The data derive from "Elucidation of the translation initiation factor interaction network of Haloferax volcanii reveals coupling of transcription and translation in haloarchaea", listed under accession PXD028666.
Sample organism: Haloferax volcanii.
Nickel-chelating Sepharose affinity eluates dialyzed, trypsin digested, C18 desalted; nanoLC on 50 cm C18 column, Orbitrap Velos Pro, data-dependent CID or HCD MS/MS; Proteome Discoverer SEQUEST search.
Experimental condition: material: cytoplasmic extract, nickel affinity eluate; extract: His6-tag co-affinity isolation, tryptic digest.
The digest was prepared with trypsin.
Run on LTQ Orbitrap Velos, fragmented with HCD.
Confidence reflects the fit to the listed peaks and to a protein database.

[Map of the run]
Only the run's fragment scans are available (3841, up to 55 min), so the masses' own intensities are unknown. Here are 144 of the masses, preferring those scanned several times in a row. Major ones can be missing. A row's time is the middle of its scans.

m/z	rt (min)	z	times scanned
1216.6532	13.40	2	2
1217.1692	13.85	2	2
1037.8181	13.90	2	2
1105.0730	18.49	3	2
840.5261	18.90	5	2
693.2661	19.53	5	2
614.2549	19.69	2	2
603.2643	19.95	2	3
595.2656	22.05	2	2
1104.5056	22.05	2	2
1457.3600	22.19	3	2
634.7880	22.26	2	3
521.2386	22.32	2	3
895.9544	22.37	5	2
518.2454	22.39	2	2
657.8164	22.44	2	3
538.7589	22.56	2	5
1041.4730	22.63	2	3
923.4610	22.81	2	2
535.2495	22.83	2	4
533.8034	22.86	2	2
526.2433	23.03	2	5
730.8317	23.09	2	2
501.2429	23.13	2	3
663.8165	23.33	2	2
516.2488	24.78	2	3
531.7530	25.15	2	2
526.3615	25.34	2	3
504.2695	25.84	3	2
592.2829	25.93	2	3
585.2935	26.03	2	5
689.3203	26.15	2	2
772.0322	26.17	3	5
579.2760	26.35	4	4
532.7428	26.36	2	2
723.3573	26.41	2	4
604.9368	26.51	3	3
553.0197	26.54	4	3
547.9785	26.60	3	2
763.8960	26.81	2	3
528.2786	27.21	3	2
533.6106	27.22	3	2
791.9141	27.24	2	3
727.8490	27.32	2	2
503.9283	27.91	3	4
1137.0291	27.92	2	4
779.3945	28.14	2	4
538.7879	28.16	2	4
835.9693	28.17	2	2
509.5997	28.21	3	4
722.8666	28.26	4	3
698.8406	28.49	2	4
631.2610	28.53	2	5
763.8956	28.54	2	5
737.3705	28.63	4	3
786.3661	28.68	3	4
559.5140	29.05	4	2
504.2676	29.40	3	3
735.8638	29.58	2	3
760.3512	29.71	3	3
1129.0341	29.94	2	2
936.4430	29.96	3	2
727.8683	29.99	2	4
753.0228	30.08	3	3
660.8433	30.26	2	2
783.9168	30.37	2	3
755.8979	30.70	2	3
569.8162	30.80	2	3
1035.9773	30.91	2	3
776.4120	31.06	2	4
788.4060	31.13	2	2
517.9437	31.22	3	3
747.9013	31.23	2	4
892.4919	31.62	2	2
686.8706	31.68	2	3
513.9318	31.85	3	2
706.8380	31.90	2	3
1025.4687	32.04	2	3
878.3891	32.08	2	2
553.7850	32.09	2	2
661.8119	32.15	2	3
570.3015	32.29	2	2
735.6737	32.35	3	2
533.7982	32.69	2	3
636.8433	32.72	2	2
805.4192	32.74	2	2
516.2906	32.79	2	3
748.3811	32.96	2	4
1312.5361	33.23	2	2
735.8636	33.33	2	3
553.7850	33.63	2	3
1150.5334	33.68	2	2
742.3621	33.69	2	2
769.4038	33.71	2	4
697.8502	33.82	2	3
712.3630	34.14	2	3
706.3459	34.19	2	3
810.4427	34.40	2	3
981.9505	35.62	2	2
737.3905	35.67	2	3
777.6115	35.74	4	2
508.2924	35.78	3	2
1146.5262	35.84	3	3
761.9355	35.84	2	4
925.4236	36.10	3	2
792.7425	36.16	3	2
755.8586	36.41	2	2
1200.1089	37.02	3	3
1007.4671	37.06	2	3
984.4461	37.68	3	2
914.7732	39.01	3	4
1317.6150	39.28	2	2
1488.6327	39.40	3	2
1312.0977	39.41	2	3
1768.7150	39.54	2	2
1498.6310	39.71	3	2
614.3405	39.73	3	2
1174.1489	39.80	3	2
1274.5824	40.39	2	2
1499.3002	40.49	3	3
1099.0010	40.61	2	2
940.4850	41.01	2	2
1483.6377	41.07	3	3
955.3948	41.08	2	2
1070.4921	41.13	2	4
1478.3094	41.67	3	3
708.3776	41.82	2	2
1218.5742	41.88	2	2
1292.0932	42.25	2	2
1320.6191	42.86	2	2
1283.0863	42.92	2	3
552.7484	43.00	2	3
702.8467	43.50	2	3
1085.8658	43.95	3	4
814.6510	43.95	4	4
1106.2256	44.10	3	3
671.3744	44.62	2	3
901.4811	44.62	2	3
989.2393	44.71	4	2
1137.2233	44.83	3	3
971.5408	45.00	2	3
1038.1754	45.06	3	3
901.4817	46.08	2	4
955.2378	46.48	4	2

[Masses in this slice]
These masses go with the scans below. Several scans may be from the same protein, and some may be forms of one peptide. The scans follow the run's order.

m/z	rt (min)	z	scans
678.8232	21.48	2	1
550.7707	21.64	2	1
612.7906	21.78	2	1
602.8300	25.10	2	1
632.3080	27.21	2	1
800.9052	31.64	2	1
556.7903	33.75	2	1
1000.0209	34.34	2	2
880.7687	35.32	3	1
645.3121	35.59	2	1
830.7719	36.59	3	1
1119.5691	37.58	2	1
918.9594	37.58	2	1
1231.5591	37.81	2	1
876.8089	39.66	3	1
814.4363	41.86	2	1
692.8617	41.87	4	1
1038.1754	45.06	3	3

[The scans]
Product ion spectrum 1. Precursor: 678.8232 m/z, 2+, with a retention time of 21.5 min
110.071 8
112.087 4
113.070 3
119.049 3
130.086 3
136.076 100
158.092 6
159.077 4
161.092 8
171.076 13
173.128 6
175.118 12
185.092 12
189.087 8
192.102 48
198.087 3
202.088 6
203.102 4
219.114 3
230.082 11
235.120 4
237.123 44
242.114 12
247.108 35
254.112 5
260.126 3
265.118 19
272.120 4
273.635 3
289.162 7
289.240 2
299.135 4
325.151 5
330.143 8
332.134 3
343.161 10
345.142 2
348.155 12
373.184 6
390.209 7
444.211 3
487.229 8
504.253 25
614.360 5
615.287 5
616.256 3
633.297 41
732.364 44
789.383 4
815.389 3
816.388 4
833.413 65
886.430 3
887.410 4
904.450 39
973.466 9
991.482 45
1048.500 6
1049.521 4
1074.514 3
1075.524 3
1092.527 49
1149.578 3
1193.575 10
Best hit: YTTSATVENTGGR
Match confidence: 99%
From: PGF-pre-PGF domain-containing protein (JK351_08590, A0A8T5CXH3)
Peak labels:
* 136.076 = Y immonium
* 833.413 = y8
* 1092.527 = y11
* 991.482 = y10
* 732.364 = y7
* 237.123 = a2
* 633.297 = y6
* 904.450 = y9
* 247.108 = b2-H2O
* 504.253 = y5
* 265.118 = b2
* 171.076 = TS-H2O internal
* 175.118 = y1
* 348.155 = b3-H2O
* 242.114 = TSA-H2O internal
* 185.092 = TT-H2O internal
* 1193.575 = y12
* 343.161 = VEN internal
* 973.466 = y10-H2O
* 487.229 = y5-NH3
* 189.087 = TS internal
* 330.143 = NTGG internal
* 161.092 = TS-CO internal
* 289.162 = y3
* 390.209 = y4
* 373.184 = y4-NH3
* 158.092 = y1-NH3
* 325.151 = VEN-H2O internal
* 615.287 = y6-H2O
* 816.388 = y8-NH3
* 159.077 = SA internal
* 112.087 = R-NH3 immonium
* 203.102 = TT internal
* 1074.514 = y11-H2O
* 1075.524 = y11-H2O 13C
* 444.211 = y9-NH3++
* 260.126 = TSA internal
* 345.142 = ENT internal

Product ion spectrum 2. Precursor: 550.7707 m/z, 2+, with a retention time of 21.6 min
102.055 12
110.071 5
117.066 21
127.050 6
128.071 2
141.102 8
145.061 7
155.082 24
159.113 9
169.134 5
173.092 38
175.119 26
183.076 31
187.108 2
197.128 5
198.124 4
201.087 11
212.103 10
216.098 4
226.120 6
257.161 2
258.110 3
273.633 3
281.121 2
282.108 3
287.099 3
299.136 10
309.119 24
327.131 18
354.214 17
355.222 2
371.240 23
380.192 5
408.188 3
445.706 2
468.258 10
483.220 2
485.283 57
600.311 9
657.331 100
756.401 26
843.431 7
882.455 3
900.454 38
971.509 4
Best hit: EAGSVGDNPVR
Match confidence: 99%
From: DNA starvation/stationary phase protection protein (FQA18_13125, A0A6C0UPM3)
Peak labels:
* 657.331 = y6
* 485.283 = y4
* 900.454 = y9
* 173.092 = a2
* 183.076 = b2-H2O
* 175.119 = y1
* 756.401 = y7
* 371.240 = y3
* 117.066 = GS-CO internal
* 327.131 = b4-H2O
* 354.214 = y3-NH3
* 102.055 = a1
* 201.087 = b2
* 468.258 = y4-NH3
* 212.103 = NP internal
* 159.113 = SV-CO internal
* 600.311 = y5
* 843.431 = y8
* 145.061 = GS internal
* 127.050 = GS-H2O internal
* 169.134 = PV-CO internal
* 197.128 = PV internal
* 216.098 = AGS internal
* 258.110 = b3
* 287.099 = GDN internal
* 483.220 = b6-H2O
* 257.161 = y2-NH3
* 187.108 = SV internal

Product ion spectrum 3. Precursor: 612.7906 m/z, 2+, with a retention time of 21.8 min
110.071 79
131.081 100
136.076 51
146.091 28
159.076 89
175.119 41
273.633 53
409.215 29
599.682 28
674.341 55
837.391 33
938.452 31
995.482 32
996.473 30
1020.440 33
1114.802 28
Best hit: SAAGTYGAHFSR
Match confidence: 99%
From: Aconitate hydratase (JK351_12375, A0A8T5CD12)
Peak labels:
* 131.081 = a2
* 159.076 = b2
* 110.071 = H immonium
* 674.341 = y6
* 136.076 = Y immonium
* 175.119 = y1
* 837.391 = y7
* 995.482 = y9
* 938.452 = y8
* 409.215 = y3

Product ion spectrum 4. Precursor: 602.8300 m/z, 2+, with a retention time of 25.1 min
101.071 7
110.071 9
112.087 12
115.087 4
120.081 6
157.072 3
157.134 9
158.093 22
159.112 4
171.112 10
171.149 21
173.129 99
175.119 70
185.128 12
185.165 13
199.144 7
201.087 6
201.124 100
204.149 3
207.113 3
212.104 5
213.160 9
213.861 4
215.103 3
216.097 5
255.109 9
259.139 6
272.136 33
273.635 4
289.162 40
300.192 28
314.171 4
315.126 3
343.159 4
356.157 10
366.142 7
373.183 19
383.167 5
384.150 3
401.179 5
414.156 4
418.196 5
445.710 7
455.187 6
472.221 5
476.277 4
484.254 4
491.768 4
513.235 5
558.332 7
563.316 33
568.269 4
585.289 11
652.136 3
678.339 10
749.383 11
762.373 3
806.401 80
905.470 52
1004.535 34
Best hit: TVVVGADSTVTR
Match confidence: 99%
From: PGF-pre-PGF domain-containing protein (JK351_08590, A0A8T5CXH3)
Peak labels:
* 201.124 = b2
* 173.129 = a2
* 806.401 = y8
* 175.119 = y1
* 905.470 = y9
* 1004.535 = y10
* 563.316 = y5
* 300.192 = b3
* 158.093 = y1-NH3
* 171.149 = VV-CO internal
* 112.087 = R-NH3 immonium
* 749.383 = y7
* 678.339 = y6
* 199.144 = VV internal
* 259.139 = y2-NH3
* 343.159 = VGAD internal

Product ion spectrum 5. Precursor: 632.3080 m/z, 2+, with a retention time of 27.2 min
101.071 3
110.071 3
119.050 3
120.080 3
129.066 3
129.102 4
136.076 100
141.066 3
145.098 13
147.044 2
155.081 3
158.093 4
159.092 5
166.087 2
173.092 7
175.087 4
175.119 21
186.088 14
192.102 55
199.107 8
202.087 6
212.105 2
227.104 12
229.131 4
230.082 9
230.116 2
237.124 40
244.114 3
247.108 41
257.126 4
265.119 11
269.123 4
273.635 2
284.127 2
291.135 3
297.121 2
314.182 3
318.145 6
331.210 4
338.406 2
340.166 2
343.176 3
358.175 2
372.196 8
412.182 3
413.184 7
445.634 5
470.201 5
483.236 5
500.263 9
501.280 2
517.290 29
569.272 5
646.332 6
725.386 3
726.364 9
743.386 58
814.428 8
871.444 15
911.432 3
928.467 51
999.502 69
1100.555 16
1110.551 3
Best hit: YTAGGAPEWGVR
Match confidence: 99%
From: DUF2437 domain-containing protein (FQA18_02805, A0A558GEA2)
Peak labels:
* 136.076 = Y immonium
* 999.502 = y10
* 743.386 = y6
* 928.467 = y9
* 247.108 = b2-H2O
* 237.124 = a2
* 517.290 = y4
* 175.119 = y1
* 1100.555 = y11
* 871.444 = y8
* 186.088 = AGG internal
* 145.098 = TA-CO internal
* 227.104 = PE internal
* 265.119 = b2
* 726.364 = y6-NH3
* 372.196 = y6++
* 814.428 = y7
* 199.107 = PE-CO internal
* 413.184 = PEW internal
* 173.092 = TA internal
* 318.145 = b3-H2O
* 646.332 = y5
* 569.272 = PEWGV internal
* 159.092 = W immonium
* 331.210 = y3
* 257.126 = AGGA internal
* 158.093 = y1-NH3
* 343.176 = WGV internal
* 911.432 = y9-NH3
* 155.081 = TA-H2O internal
* 101.071 = AG-CO internal
* 129.066 = AG internal
* 314.182 = y3-NH3
* 230.116 = TAG internal
* 212.105 = TAG-H2O internal

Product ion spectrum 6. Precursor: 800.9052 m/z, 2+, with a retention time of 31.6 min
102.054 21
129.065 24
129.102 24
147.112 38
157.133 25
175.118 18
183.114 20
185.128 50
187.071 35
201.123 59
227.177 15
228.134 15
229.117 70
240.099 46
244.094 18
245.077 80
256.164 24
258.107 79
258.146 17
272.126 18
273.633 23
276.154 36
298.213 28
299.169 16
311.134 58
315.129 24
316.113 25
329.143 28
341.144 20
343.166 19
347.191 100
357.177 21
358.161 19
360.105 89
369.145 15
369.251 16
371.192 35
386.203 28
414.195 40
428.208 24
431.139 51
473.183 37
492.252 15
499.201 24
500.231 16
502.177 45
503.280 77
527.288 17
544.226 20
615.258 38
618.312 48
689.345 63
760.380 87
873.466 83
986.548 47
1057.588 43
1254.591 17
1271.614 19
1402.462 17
Best hit: LDEDAALLAADGVAEK
Match confidence: 99%
From: Large ribosomal subunit protein uL15 (rpl15, A0A6C0UYD0)
Peak labels:
* 347.191 = y3
* 360.105 = DED internal
* 760.380 = y8
* 873.466 = y9
* 245.077 = DE internal
* 258.107 = DAA internal
* 503.280 = y5
* 229.117 = b2
* 689.345 = y7
* 201.123 = a2
* 431.139 = DEDA internal
* 185.128 = AL internal
* 618.312 = y6
* 986.548 = y10
* 1057.588 = y11
* 615.258 = b6
* 147.112 = y1
* 473.183 = b4
* 276.154 = y2
* 371.192 = DAAL internal
* 187.071 = DA internal
* 298.213 = ALL internal
* 157.133 = AL-CO internal
* 316.113 = EDA internal
* 129.102 = y1-H2O
* 315.129 = AADG internal
* 256.164 = AAL internal
* 102.054 = E immonium
* 357.177 = GVAE internal
* 544.226 = b5
* 358.161 = b3
* 258.146 = y2-H2O
* 369.251 = AALL internal
* 228.134 = GVA internal

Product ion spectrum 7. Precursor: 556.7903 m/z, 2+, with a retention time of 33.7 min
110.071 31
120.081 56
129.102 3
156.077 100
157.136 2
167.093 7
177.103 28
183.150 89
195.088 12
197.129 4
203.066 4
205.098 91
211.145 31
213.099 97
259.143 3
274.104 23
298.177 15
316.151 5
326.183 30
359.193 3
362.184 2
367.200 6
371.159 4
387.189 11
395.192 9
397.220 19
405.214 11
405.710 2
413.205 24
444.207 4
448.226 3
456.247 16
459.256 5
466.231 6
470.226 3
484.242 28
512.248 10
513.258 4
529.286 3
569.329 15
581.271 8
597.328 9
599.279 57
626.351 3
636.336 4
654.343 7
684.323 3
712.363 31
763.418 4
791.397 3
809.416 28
Best hit: FGVPLSDALGH
Match confidence: 99%
From: Uncharacterized protein (JK351_10500, A0A8T5C0N4)
Peak labels:
* 156.077 = y1
* 213.099 = y2
* 205.098 = b2
* 183.150 = PL-CO internal
* 599.279 = y6
* 120.081 = F immonium
* 712.363 = y7
* 211.145 = PL internal
* 110.071 = H immonium
* 326.183 = y3
* 177.103 = a2
* 809.416 = y8
* 484.242 = PLSDA internal
* 413.205 = PLSD internal
* 274.104 = SDA internal
* 397.220 = y4
* 298.177 = PLS internal
* 195.088 = y2-H2O
* 405.214 = y8++
* 387.189 = LSDA internal
* 512.248 = y5
* 597.328 = PLSDAL internal
* 581.271 = y6-H2O
* 316.151 = LSD internal
* 203.066 = SD internal
* 197.129 = VP internal

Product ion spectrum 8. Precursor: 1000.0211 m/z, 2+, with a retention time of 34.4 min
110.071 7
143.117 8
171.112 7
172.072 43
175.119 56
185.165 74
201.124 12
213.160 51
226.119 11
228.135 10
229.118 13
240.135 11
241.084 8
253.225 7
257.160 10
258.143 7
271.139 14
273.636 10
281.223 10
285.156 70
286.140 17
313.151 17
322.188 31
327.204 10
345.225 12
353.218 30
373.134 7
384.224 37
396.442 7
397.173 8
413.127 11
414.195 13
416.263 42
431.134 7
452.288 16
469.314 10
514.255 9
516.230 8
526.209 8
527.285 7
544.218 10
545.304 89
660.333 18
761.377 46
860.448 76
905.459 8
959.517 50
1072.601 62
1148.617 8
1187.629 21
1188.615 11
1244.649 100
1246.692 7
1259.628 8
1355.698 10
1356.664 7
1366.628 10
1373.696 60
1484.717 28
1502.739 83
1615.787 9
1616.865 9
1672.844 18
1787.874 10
Best hit: VLNGIEEGDLVVTDEAGIR
Match confidence: 99%
From: Ornithine cyclodeaminase (JK351_03835, A0A8T5BWY1)
Peak labels:
* 1244.649 = y12
* 545.304 = y5
* 1502.739 = y14
* 860.448 = y8
* 185.165 = a2
* 285.156 = LNG internal
* 1072.601 = y10
* 1373.696 = y13
* 175.119 = y1
* 213.160 = b2
* 959.517 = y9
* 761.377 = y7
* 172.072 = NG internal
* 416.263 = y4
* 384.224 = b4
* 1484.717 = y14-H2O
* 1187.629 = y11
* 660.333 = y6
* 1672.844 = y16
* 286.140 = GDL internal
* 229.118 = DL internal
* 345.225 = y3
* 201.124 = VT internal
* 228.135 = LN internal
* 327.204 = b3
* 143.117 = GI-CO internal
* 1356.664 = y13-NH3
* 171.112 = GI internal
* 373.134 = DEAG internal

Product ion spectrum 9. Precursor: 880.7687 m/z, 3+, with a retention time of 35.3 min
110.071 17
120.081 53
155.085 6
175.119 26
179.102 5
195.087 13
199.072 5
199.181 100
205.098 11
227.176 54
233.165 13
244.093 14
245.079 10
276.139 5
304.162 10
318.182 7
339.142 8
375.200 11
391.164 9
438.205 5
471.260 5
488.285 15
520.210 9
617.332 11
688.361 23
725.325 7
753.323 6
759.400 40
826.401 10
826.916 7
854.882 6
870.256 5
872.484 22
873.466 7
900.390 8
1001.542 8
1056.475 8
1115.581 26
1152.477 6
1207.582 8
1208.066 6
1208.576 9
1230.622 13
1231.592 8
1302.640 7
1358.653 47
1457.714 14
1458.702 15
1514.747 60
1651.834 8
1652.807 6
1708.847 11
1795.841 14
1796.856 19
Best hit: ILFGADEVSGHGVGADNELAAELAER
Match confidence: 99%
From: Tubulin-like protein CetZ5 (cetZ5, D4GU26)
Peak labels:
* 199.181 = a2
* 1514.747 = y15
* 227.176 = b2
* 120.081 = F immonium
* 1358.653 = y13
* 759.400 = y7
* 175.119 = y1
* 1115.581 = y10
* 688.361 = y6
* 872.484 = y8
* 1796.856 = y18 13C
* 110.071 = H immonium
* 488.285 = y4
* 244.093 = NE internal
* 1795.841 = y18
* 1457.714 = y14
* 195.087 = GH internal
* 1708.847 = y17
* 375.200 = y3
* 205.098 = FG internal
* 617.332 = b6
* 826.401 = y16++
* 304.162 = y2
* 245.079 = DE internal
* 391.164 = FGAD internal
* 1001.542 = y9
* 1651.834 = y16
* 1207.582 = y24++
* 339.142 = SGHG internal
* 318.182 = LFG internal
* 471.260 = y4-NH3

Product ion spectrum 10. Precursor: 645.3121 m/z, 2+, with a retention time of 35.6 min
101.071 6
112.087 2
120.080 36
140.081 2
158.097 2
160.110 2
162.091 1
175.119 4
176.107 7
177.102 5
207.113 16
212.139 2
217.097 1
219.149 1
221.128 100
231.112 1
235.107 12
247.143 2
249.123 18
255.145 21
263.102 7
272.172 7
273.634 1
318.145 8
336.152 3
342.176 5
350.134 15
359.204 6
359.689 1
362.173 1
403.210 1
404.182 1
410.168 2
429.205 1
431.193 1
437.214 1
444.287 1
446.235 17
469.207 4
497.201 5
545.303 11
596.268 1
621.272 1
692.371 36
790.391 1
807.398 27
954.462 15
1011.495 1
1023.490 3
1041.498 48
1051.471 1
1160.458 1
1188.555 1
Best hit: TFSFDFVSSPR
Match confidence: 99%
From: PGF-pre-PGF domain-containing protein (JK351_08590, A0A8T5CXH3)
Peak labels:
* 221.128 = a2
* 1041.498 = y9
* 692.371 = y6
* 120.080 = F immonium
* 807.398 = y7
* 255.145 = y2-NH3
* 249.123 = b2
* 446.235 = y4
* 207.113 = FS-CO internal
* 350.134 = SFD internal
* 954.462 = y8
* 235.107 = FS internal
* 545.303 = y5
* 318.145 = b3-H2O
* 272.172 = y2
* 263.102 = FD internal
* 359.204 = y3
* 497.201 = FSFD internal
* 342.176 = y3-NH3
* 175.119 = y1
* 1023.490 = y9-H2O
* 336.152 = b3
* 410.168 = FDF internal
* 247.143 = FV internal
* 112.087 = R-NH3 immonium
* 362.173 = DFV internal
* 429.205 = y4-NH3
* 219.149 = FV-CO internal
* 231.112 = b2-H2O
* 217.097 = FS-H2O internal

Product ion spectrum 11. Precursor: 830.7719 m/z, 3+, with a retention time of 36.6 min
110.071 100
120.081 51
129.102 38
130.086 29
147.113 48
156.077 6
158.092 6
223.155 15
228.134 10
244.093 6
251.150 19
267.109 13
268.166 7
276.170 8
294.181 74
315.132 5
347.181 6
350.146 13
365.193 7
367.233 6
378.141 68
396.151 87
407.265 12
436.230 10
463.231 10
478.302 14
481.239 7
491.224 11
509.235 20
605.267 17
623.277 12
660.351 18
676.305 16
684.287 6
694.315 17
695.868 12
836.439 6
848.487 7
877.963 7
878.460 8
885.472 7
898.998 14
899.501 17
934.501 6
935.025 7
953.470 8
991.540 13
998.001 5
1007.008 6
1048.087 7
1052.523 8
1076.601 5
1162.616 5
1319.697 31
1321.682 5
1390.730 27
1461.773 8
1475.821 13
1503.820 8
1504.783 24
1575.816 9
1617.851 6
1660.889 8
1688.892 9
Best hit: EEHLNAPGLVIRPDEVQDALFK
Match confidence: 90%
From: NADH-quinone oxidoreductase subunit C/D (nuoCD, D4GVF7)
Peak labels:
* 110.071 = H immonium
* 396.151 = b3
* 294.181 = y2
* 378.141 = b3-H2O
* 120.081 = F immonium
* 147.113 = y1
* 129.102 = y1-H2O
* 130.086 = y1-NH3
* 509.235 = b4
* 251.150 = HL internal
* 605.267 = b5-H2O
* 694.315 = b6
* 899.501 = y16++ 13C
* 676.305 = b6-H2O
* 223.155 = HL-CO internal
* 478.302 = y4
* 898.998 = y16++
* 991.540 = y18++
* 267.109 = EH internal
* 407.265 = y3
* 623.277 = b5
* 491.224 = b4-H2O
* 228.134 = LN internal
* 436.230 = HLNA internal
* 276.170 = y2-H2O
* 1048.087 = y19++
* 365.193 = HLN internal
* 481.239 = b9++
* 268.166 = PGL internal
* 684.287 = PDEVQD internal
* 244.093 = QD internal
* 367.233 = PGLV internal
* 1007.008 = b18++
* 315.132 = QDA internal
* 998.001 = b18-H2O++

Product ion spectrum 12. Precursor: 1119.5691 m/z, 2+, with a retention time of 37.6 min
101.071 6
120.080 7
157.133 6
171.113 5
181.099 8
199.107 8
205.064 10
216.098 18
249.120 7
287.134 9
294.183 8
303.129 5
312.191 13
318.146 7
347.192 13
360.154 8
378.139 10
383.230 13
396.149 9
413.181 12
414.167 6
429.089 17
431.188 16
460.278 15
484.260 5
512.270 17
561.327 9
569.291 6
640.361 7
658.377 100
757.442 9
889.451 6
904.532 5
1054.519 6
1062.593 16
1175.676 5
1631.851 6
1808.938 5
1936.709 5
Best hit: GSSQAIGM[Oxidation]VTDIGTFVPTLAEK
Match confidence: 90%
From: Ornithine cyclodeaminase (JK351_03835, A0A8T5BWY1)
Peak labels:
* 658.377 = y6
* 216.098 = SQ internal
* 512.270 = PTLAE internal
* 1062.593 = y10
* 431.188 = b5
* 460.278 = y4
* 383.230 = PTLA internal
* 347.192 = y3
* 312.191 = PTL internal
* 413.181 = b5-H2O
* 205.064 = GM[Oxidation] internal
* 757.442 = y7
* 561.327 = y5
* 287.134 = SQA internal
* 181.099 = PT-H2O internal
* 294.183 = PTL-H2O internal
* 199.107 = PT internal
* 360.154 = b4
* 640.361 = y6-H2O
* 120.080 = F immonium
* 414.167 = b5-NH3
* 101.071 = Q immonium
* 303.129 = SSQ internal
* 1175.676 = y11
* 171.113 = IG internal

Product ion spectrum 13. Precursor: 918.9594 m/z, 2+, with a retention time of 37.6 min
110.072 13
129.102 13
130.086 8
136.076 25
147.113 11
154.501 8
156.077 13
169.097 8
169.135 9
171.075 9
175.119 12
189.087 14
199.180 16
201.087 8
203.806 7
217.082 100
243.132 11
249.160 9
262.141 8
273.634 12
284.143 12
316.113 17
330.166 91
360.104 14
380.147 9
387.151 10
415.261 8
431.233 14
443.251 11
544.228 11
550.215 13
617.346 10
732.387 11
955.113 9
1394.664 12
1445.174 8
Best hit: TDLIYAEDAIDDELIK
Match confidence: 90%
From: Aconitate hydratase (JK351_12375, A0A8T5CD12)
Peak labels:
* 217.082 = b2
* 330.166 = b3
* 136.076 = Y immonium
* 316.113 = AED internal
* 360.104 = DDE internal
* 189.087 = a2
* 129.102 = y1-H2O
* 1394.664 = y12
* 732.387 = y6
* 243.132 = EL internal
* 443.251 = b4
* 147.113 = y1
* 387.151 = AEDA internal
* 617.346 = y5
* 201.087 = AE internal
* 130.086 = y1-NH3

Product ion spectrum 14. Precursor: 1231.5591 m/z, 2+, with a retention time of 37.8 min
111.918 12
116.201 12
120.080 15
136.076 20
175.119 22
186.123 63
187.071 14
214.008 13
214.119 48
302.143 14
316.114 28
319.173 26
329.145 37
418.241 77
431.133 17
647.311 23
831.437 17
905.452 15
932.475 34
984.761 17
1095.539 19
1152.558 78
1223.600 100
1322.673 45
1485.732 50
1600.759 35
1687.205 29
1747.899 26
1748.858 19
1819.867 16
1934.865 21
Best hit: NVDAEDAFDYVAGYTAINDVSGR
Match confidence: 99%
From: DUF2437 domain-containing protein (FQA18_02805, A0A558GEA2)
Peak labels:
* 1223.600 = y12
* 1152.558 = y11
* 418.241 = y4
* 186.123 = a2
* 1485.732 = y14
* 214.119 = b2
* 1322.673 = y13
* 329.145 = b3
* 1600.759 = y15
* 932.475 = y9
* 316.114 = DAE internal
* 319.173 = y3
* 647.311 = y6
* 175.119 = y1
* 136.076 = Y immonium
* 1095.539 = y10
* 831.437 = y8
* 120.080 = F immonium
* 187.071 = DA internal
* 302.143 = y3-NH3

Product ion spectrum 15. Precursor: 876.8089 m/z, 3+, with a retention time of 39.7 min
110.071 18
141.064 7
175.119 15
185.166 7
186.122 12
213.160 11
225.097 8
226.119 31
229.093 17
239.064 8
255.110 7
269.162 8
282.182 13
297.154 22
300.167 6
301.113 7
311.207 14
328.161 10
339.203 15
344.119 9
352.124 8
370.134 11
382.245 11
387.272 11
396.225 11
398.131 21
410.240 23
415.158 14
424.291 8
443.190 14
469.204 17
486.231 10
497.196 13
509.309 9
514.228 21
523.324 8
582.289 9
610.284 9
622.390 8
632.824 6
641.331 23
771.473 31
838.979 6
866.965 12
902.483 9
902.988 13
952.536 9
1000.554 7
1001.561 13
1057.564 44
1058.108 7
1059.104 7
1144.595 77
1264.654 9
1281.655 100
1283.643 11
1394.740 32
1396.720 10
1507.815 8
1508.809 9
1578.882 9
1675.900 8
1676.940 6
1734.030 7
Best hit: ADGGNVLVVAGPALIHSGGGDALAELVR
Match confidence: 99%
From: Ornithine cyclodeaminase (JK351_03835, A0A8T5BWY1)
Peak labels:
* 1281.655 = y13
* 1144.595 = y12
* 1057.564 = y11
* 1394.740 = y14
* 771.473 = y7
* 226.119 = AGP internal
* 641.331 = y13++
* 297.154 = AGPA internal
* 514.228 = b6
* 398.131 = b5-NH3
* 110.071 = H immonium
* 229.093 = GGN internal
* 175.119 = y1
* 339.203 = GPAL internal
* 415.158 = b5
* 497.196 = b6-NH3
* 902.988 = y19++ 13C
* 1001.561 = y21++
* 282.182 = PAL internal
* 866.965 = y18++
* 213.160 = VL internal
* 387.272 = y3
* 486.231 = a6
* 328.161 = GGNV internal
* 1578.882 = y16
* 1508.809 = y15 13C
* 902.483 = y19++
* 610.284 = b7-NH3
* 344.119 = DGGN internal
* 1675.900 = y17
* 225.097 = HS internal
* 1507.815 = y15
* 1000.554 = y10
* 301.113 = b4
* 185.166 = VL-CO internal
* 1058.108 = y22++
* 632.824 = y13-NH3++

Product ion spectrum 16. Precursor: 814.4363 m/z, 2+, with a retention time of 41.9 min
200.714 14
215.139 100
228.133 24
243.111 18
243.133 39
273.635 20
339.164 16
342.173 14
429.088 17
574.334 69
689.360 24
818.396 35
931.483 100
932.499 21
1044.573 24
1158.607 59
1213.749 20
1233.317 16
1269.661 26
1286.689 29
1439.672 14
Best hit: EIVQNILEDLTGQR
Match confidence: 70%
Next best: ELVQNILEDLTGQR, probability 25%
From: NADH-quinone oxidoreductase subunit C/D (nuoCD, D4GVF7)
Peak labels for the first candidate:
* 215.139 = a2
* 931.483 = y8
* 574.334 = y5
* 1158.607 = y10
* 243.133 = b2
* 818.396 = y7
* 1286.689 = y11
* 1269.661 = y11-NH3
* 228.133 = VQ internal
* 1044.573 = y9
* 689.360 = y6
* 243.111 = QN internal

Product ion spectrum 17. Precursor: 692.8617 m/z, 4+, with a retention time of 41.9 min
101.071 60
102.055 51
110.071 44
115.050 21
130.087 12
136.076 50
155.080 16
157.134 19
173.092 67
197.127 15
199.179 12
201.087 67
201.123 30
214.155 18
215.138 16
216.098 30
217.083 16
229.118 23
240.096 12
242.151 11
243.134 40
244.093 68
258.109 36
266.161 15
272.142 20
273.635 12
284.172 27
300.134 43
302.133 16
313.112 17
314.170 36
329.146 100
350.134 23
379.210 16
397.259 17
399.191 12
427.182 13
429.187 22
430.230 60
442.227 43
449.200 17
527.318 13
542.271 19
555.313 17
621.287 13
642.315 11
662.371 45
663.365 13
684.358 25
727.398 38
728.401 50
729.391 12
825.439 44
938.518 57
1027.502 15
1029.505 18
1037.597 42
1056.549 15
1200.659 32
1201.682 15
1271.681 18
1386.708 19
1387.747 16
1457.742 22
Best hit: AEQIIEALNTDLADAYVLYHQLHK
Match confidence: 99%
From: DNA starvation/stationary phase protection protein (FQA18_13125, A0A6C0UPM3)
Peak labels:
* 329.146 = b3
* 173.092 = a2
* 201.087 = b2
* 101.071 = Q immonium
* 938.518 = y7
* 102.055 = E immonium
* 136.076 = Y immonium
* 662.371 = y5
* 825.439 = y6
* 110.071 = H immonium
* 442.227 = b4
* 1037.597 = y8
* 243.134 = IE internal
* 258.109 = EQ internal
* 314.170 = IEA internal
* 1200.659 = y9
* 216.098 = NT internal
* 201.123 = DL-CO internal
* 284.172 = y2
* 684.358 = b6
* 229.118 = DL internal
* 350.134 = DAY internal
* 429.187 = YHQ internal
* 1457.742 = y12
* 542.271 = LYHQ internal
* 1386.708 = y11
* 214.155 = QI-CO internal
* 1271.681 = y10
* 397.259 = y3
* 449.200 = DAYV internal
* 555.313 = b5
* 379.210 = HQL internal
* 217.083 = TD internal
* 215.138 = IE-CO internal
* 266.161 = y2-H2O
* 527.318 = a5
* 130.087 = y1-NH3
* 729.391 = y12++
* 240.096 = EQ-H2O internal
* 242.151 = QI internal

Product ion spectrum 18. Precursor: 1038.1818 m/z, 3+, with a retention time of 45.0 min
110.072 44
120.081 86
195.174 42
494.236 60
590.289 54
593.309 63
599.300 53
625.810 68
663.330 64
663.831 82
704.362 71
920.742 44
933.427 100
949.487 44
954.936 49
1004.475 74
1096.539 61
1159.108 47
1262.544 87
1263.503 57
Best hit: NELHVVADAFTAGAVELIEEAGGDAELSER
Match confidence: 90%
From: Large ribosomal subunit protein uL15 (rpl15, A0A6C0UYD0)
Peak labels:
* 933.427 = y9
* 1262.544 = y12
* 120.081 = F immonium
* 663.831 = b13++ 13C
* 1004.475 = y10
* 704.362 = y6
* 625.810 = b12-H2O++
* 663.330 = b13++
* 593.309 = b5
* 1096.539 = b10
* 494.236 = b4
* 590.289 = b11-H2O++
* 599.300 = b11++
* 110.072 = H immonium
* 949.487 = b9

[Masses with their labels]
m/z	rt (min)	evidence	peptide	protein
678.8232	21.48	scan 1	YTTSATVENTGGR	PGF-pre-PGF domain-containing protein (A0A8T5CXH3)
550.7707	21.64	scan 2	EAGSVGDNPVR	DNA starvation/stationary phase protection protein (A0A6C0UPM3)
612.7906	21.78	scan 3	SAAGTYGAHFSR	Aconitate hydratase (A0A8T5CD12)
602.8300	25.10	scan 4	TVVVGADSTVTR	PGF-pre-PGF domain-containing protein (A0A8T5CXH3)
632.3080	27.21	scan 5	YTAGGAPEWGVR	DUF2437 domain-containing protein (A0A558GEA2)
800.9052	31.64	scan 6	LDEDAALLAADGVAEK	rpl15
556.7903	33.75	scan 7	FGVPLSDALGH	Uncharacterized protein (A0A8T5C0N4)
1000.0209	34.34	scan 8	VLNGIEEGDLVVTDEAGIR	Ornithine cyclodeaminase (A0A8T5BWY1)
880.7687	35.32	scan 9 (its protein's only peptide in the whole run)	ILFGADEVSGHGVGADNELAAELAER	cetZ5 (rests on one peptide)
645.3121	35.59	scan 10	TFSFDFVSSPR	PGF-pre-PGF domain-containing protein (A0A8T5CXH3)
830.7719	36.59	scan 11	EEHLNAPGLVIRPDEVQDALFK	nuoCD
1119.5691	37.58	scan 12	GSSQAIGM[Oxidation]VTDIGTFVPTLAEK	Ornithine cyclodeaminase (A0A8T5BWY1)
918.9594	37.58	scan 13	TDLIYAEDAIDDELIK	Aconitate hydratase (A0A8T5CD12)
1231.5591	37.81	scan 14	NVDAEDAFDYVAGYTAINDVSGR	DUF2437 domain-containing protein (A0A558GEA2)
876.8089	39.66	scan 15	ADGGNVLVVAGPALIHSGGGDALAELVR	Ornithine cyclodeaminase (A0A8T5BWY1)
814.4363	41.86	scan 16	EIVQNILEDLTGQR (I or L uncertain)	nuoCD
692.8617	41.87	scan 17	AEQIIEALNTDLADAYVLYHQLHK	DNA starvation/stationary phase protection protein (A0A6C0UPM3)
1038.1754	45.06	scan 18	NELHVVADAFTAGAVELIEEAGGDAELSER	rpl15

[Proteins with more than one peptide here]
- Scans 1, 4 and 10: 3 peptides of PGF-pre-PGF domain-containing protein (JK351_08590, A0A8T5CXH3). These scans cover residues 603-615, 639-650 and 770-780 of its 2238 residues.
- Scans 2 and 17: 2 peptides of DNA starvation/stationary phase protection protein (FQA18_13125, A0A6C0UPM3). These scans cover residues 10-20 and 26-49 of its 176 residues.
- Scans 3 and 13: 2 peptides of Aconitate hydratase (JK351_12375, A0A8T5CD12). These scans cover residues 83-94 and 437-452 of its 654 residues.
- Scans 5 and 14: 2 peptides of DUF2437 domain-containing protein (FQA18_02805, A0A558GEA2). These scans cover residues 6-17 and 139-161 of its 283 residues.
- Scans 6 and 18: 2 peptides of Large ribosomal subunit protein uL15 (rpl15, A0A6C0UYD0). These scans cover residues 70-85 and 117-146 of its 165 residues.
- Scans 8, 12 and 15: 3 peptides of Ornithine cyclodeaminase (JK351_03835, A0A8T5BWY1). These scans cover residues 140-158, 201-228 and 384-405 of its 416 residues.
- Scans 11 and 16: 2 peptides of NADH-quinone oxidoreductase subunit C/D (nuoCD, D4GVF7). These scans cover residues 36-57 and 318-331 of its 557 residues.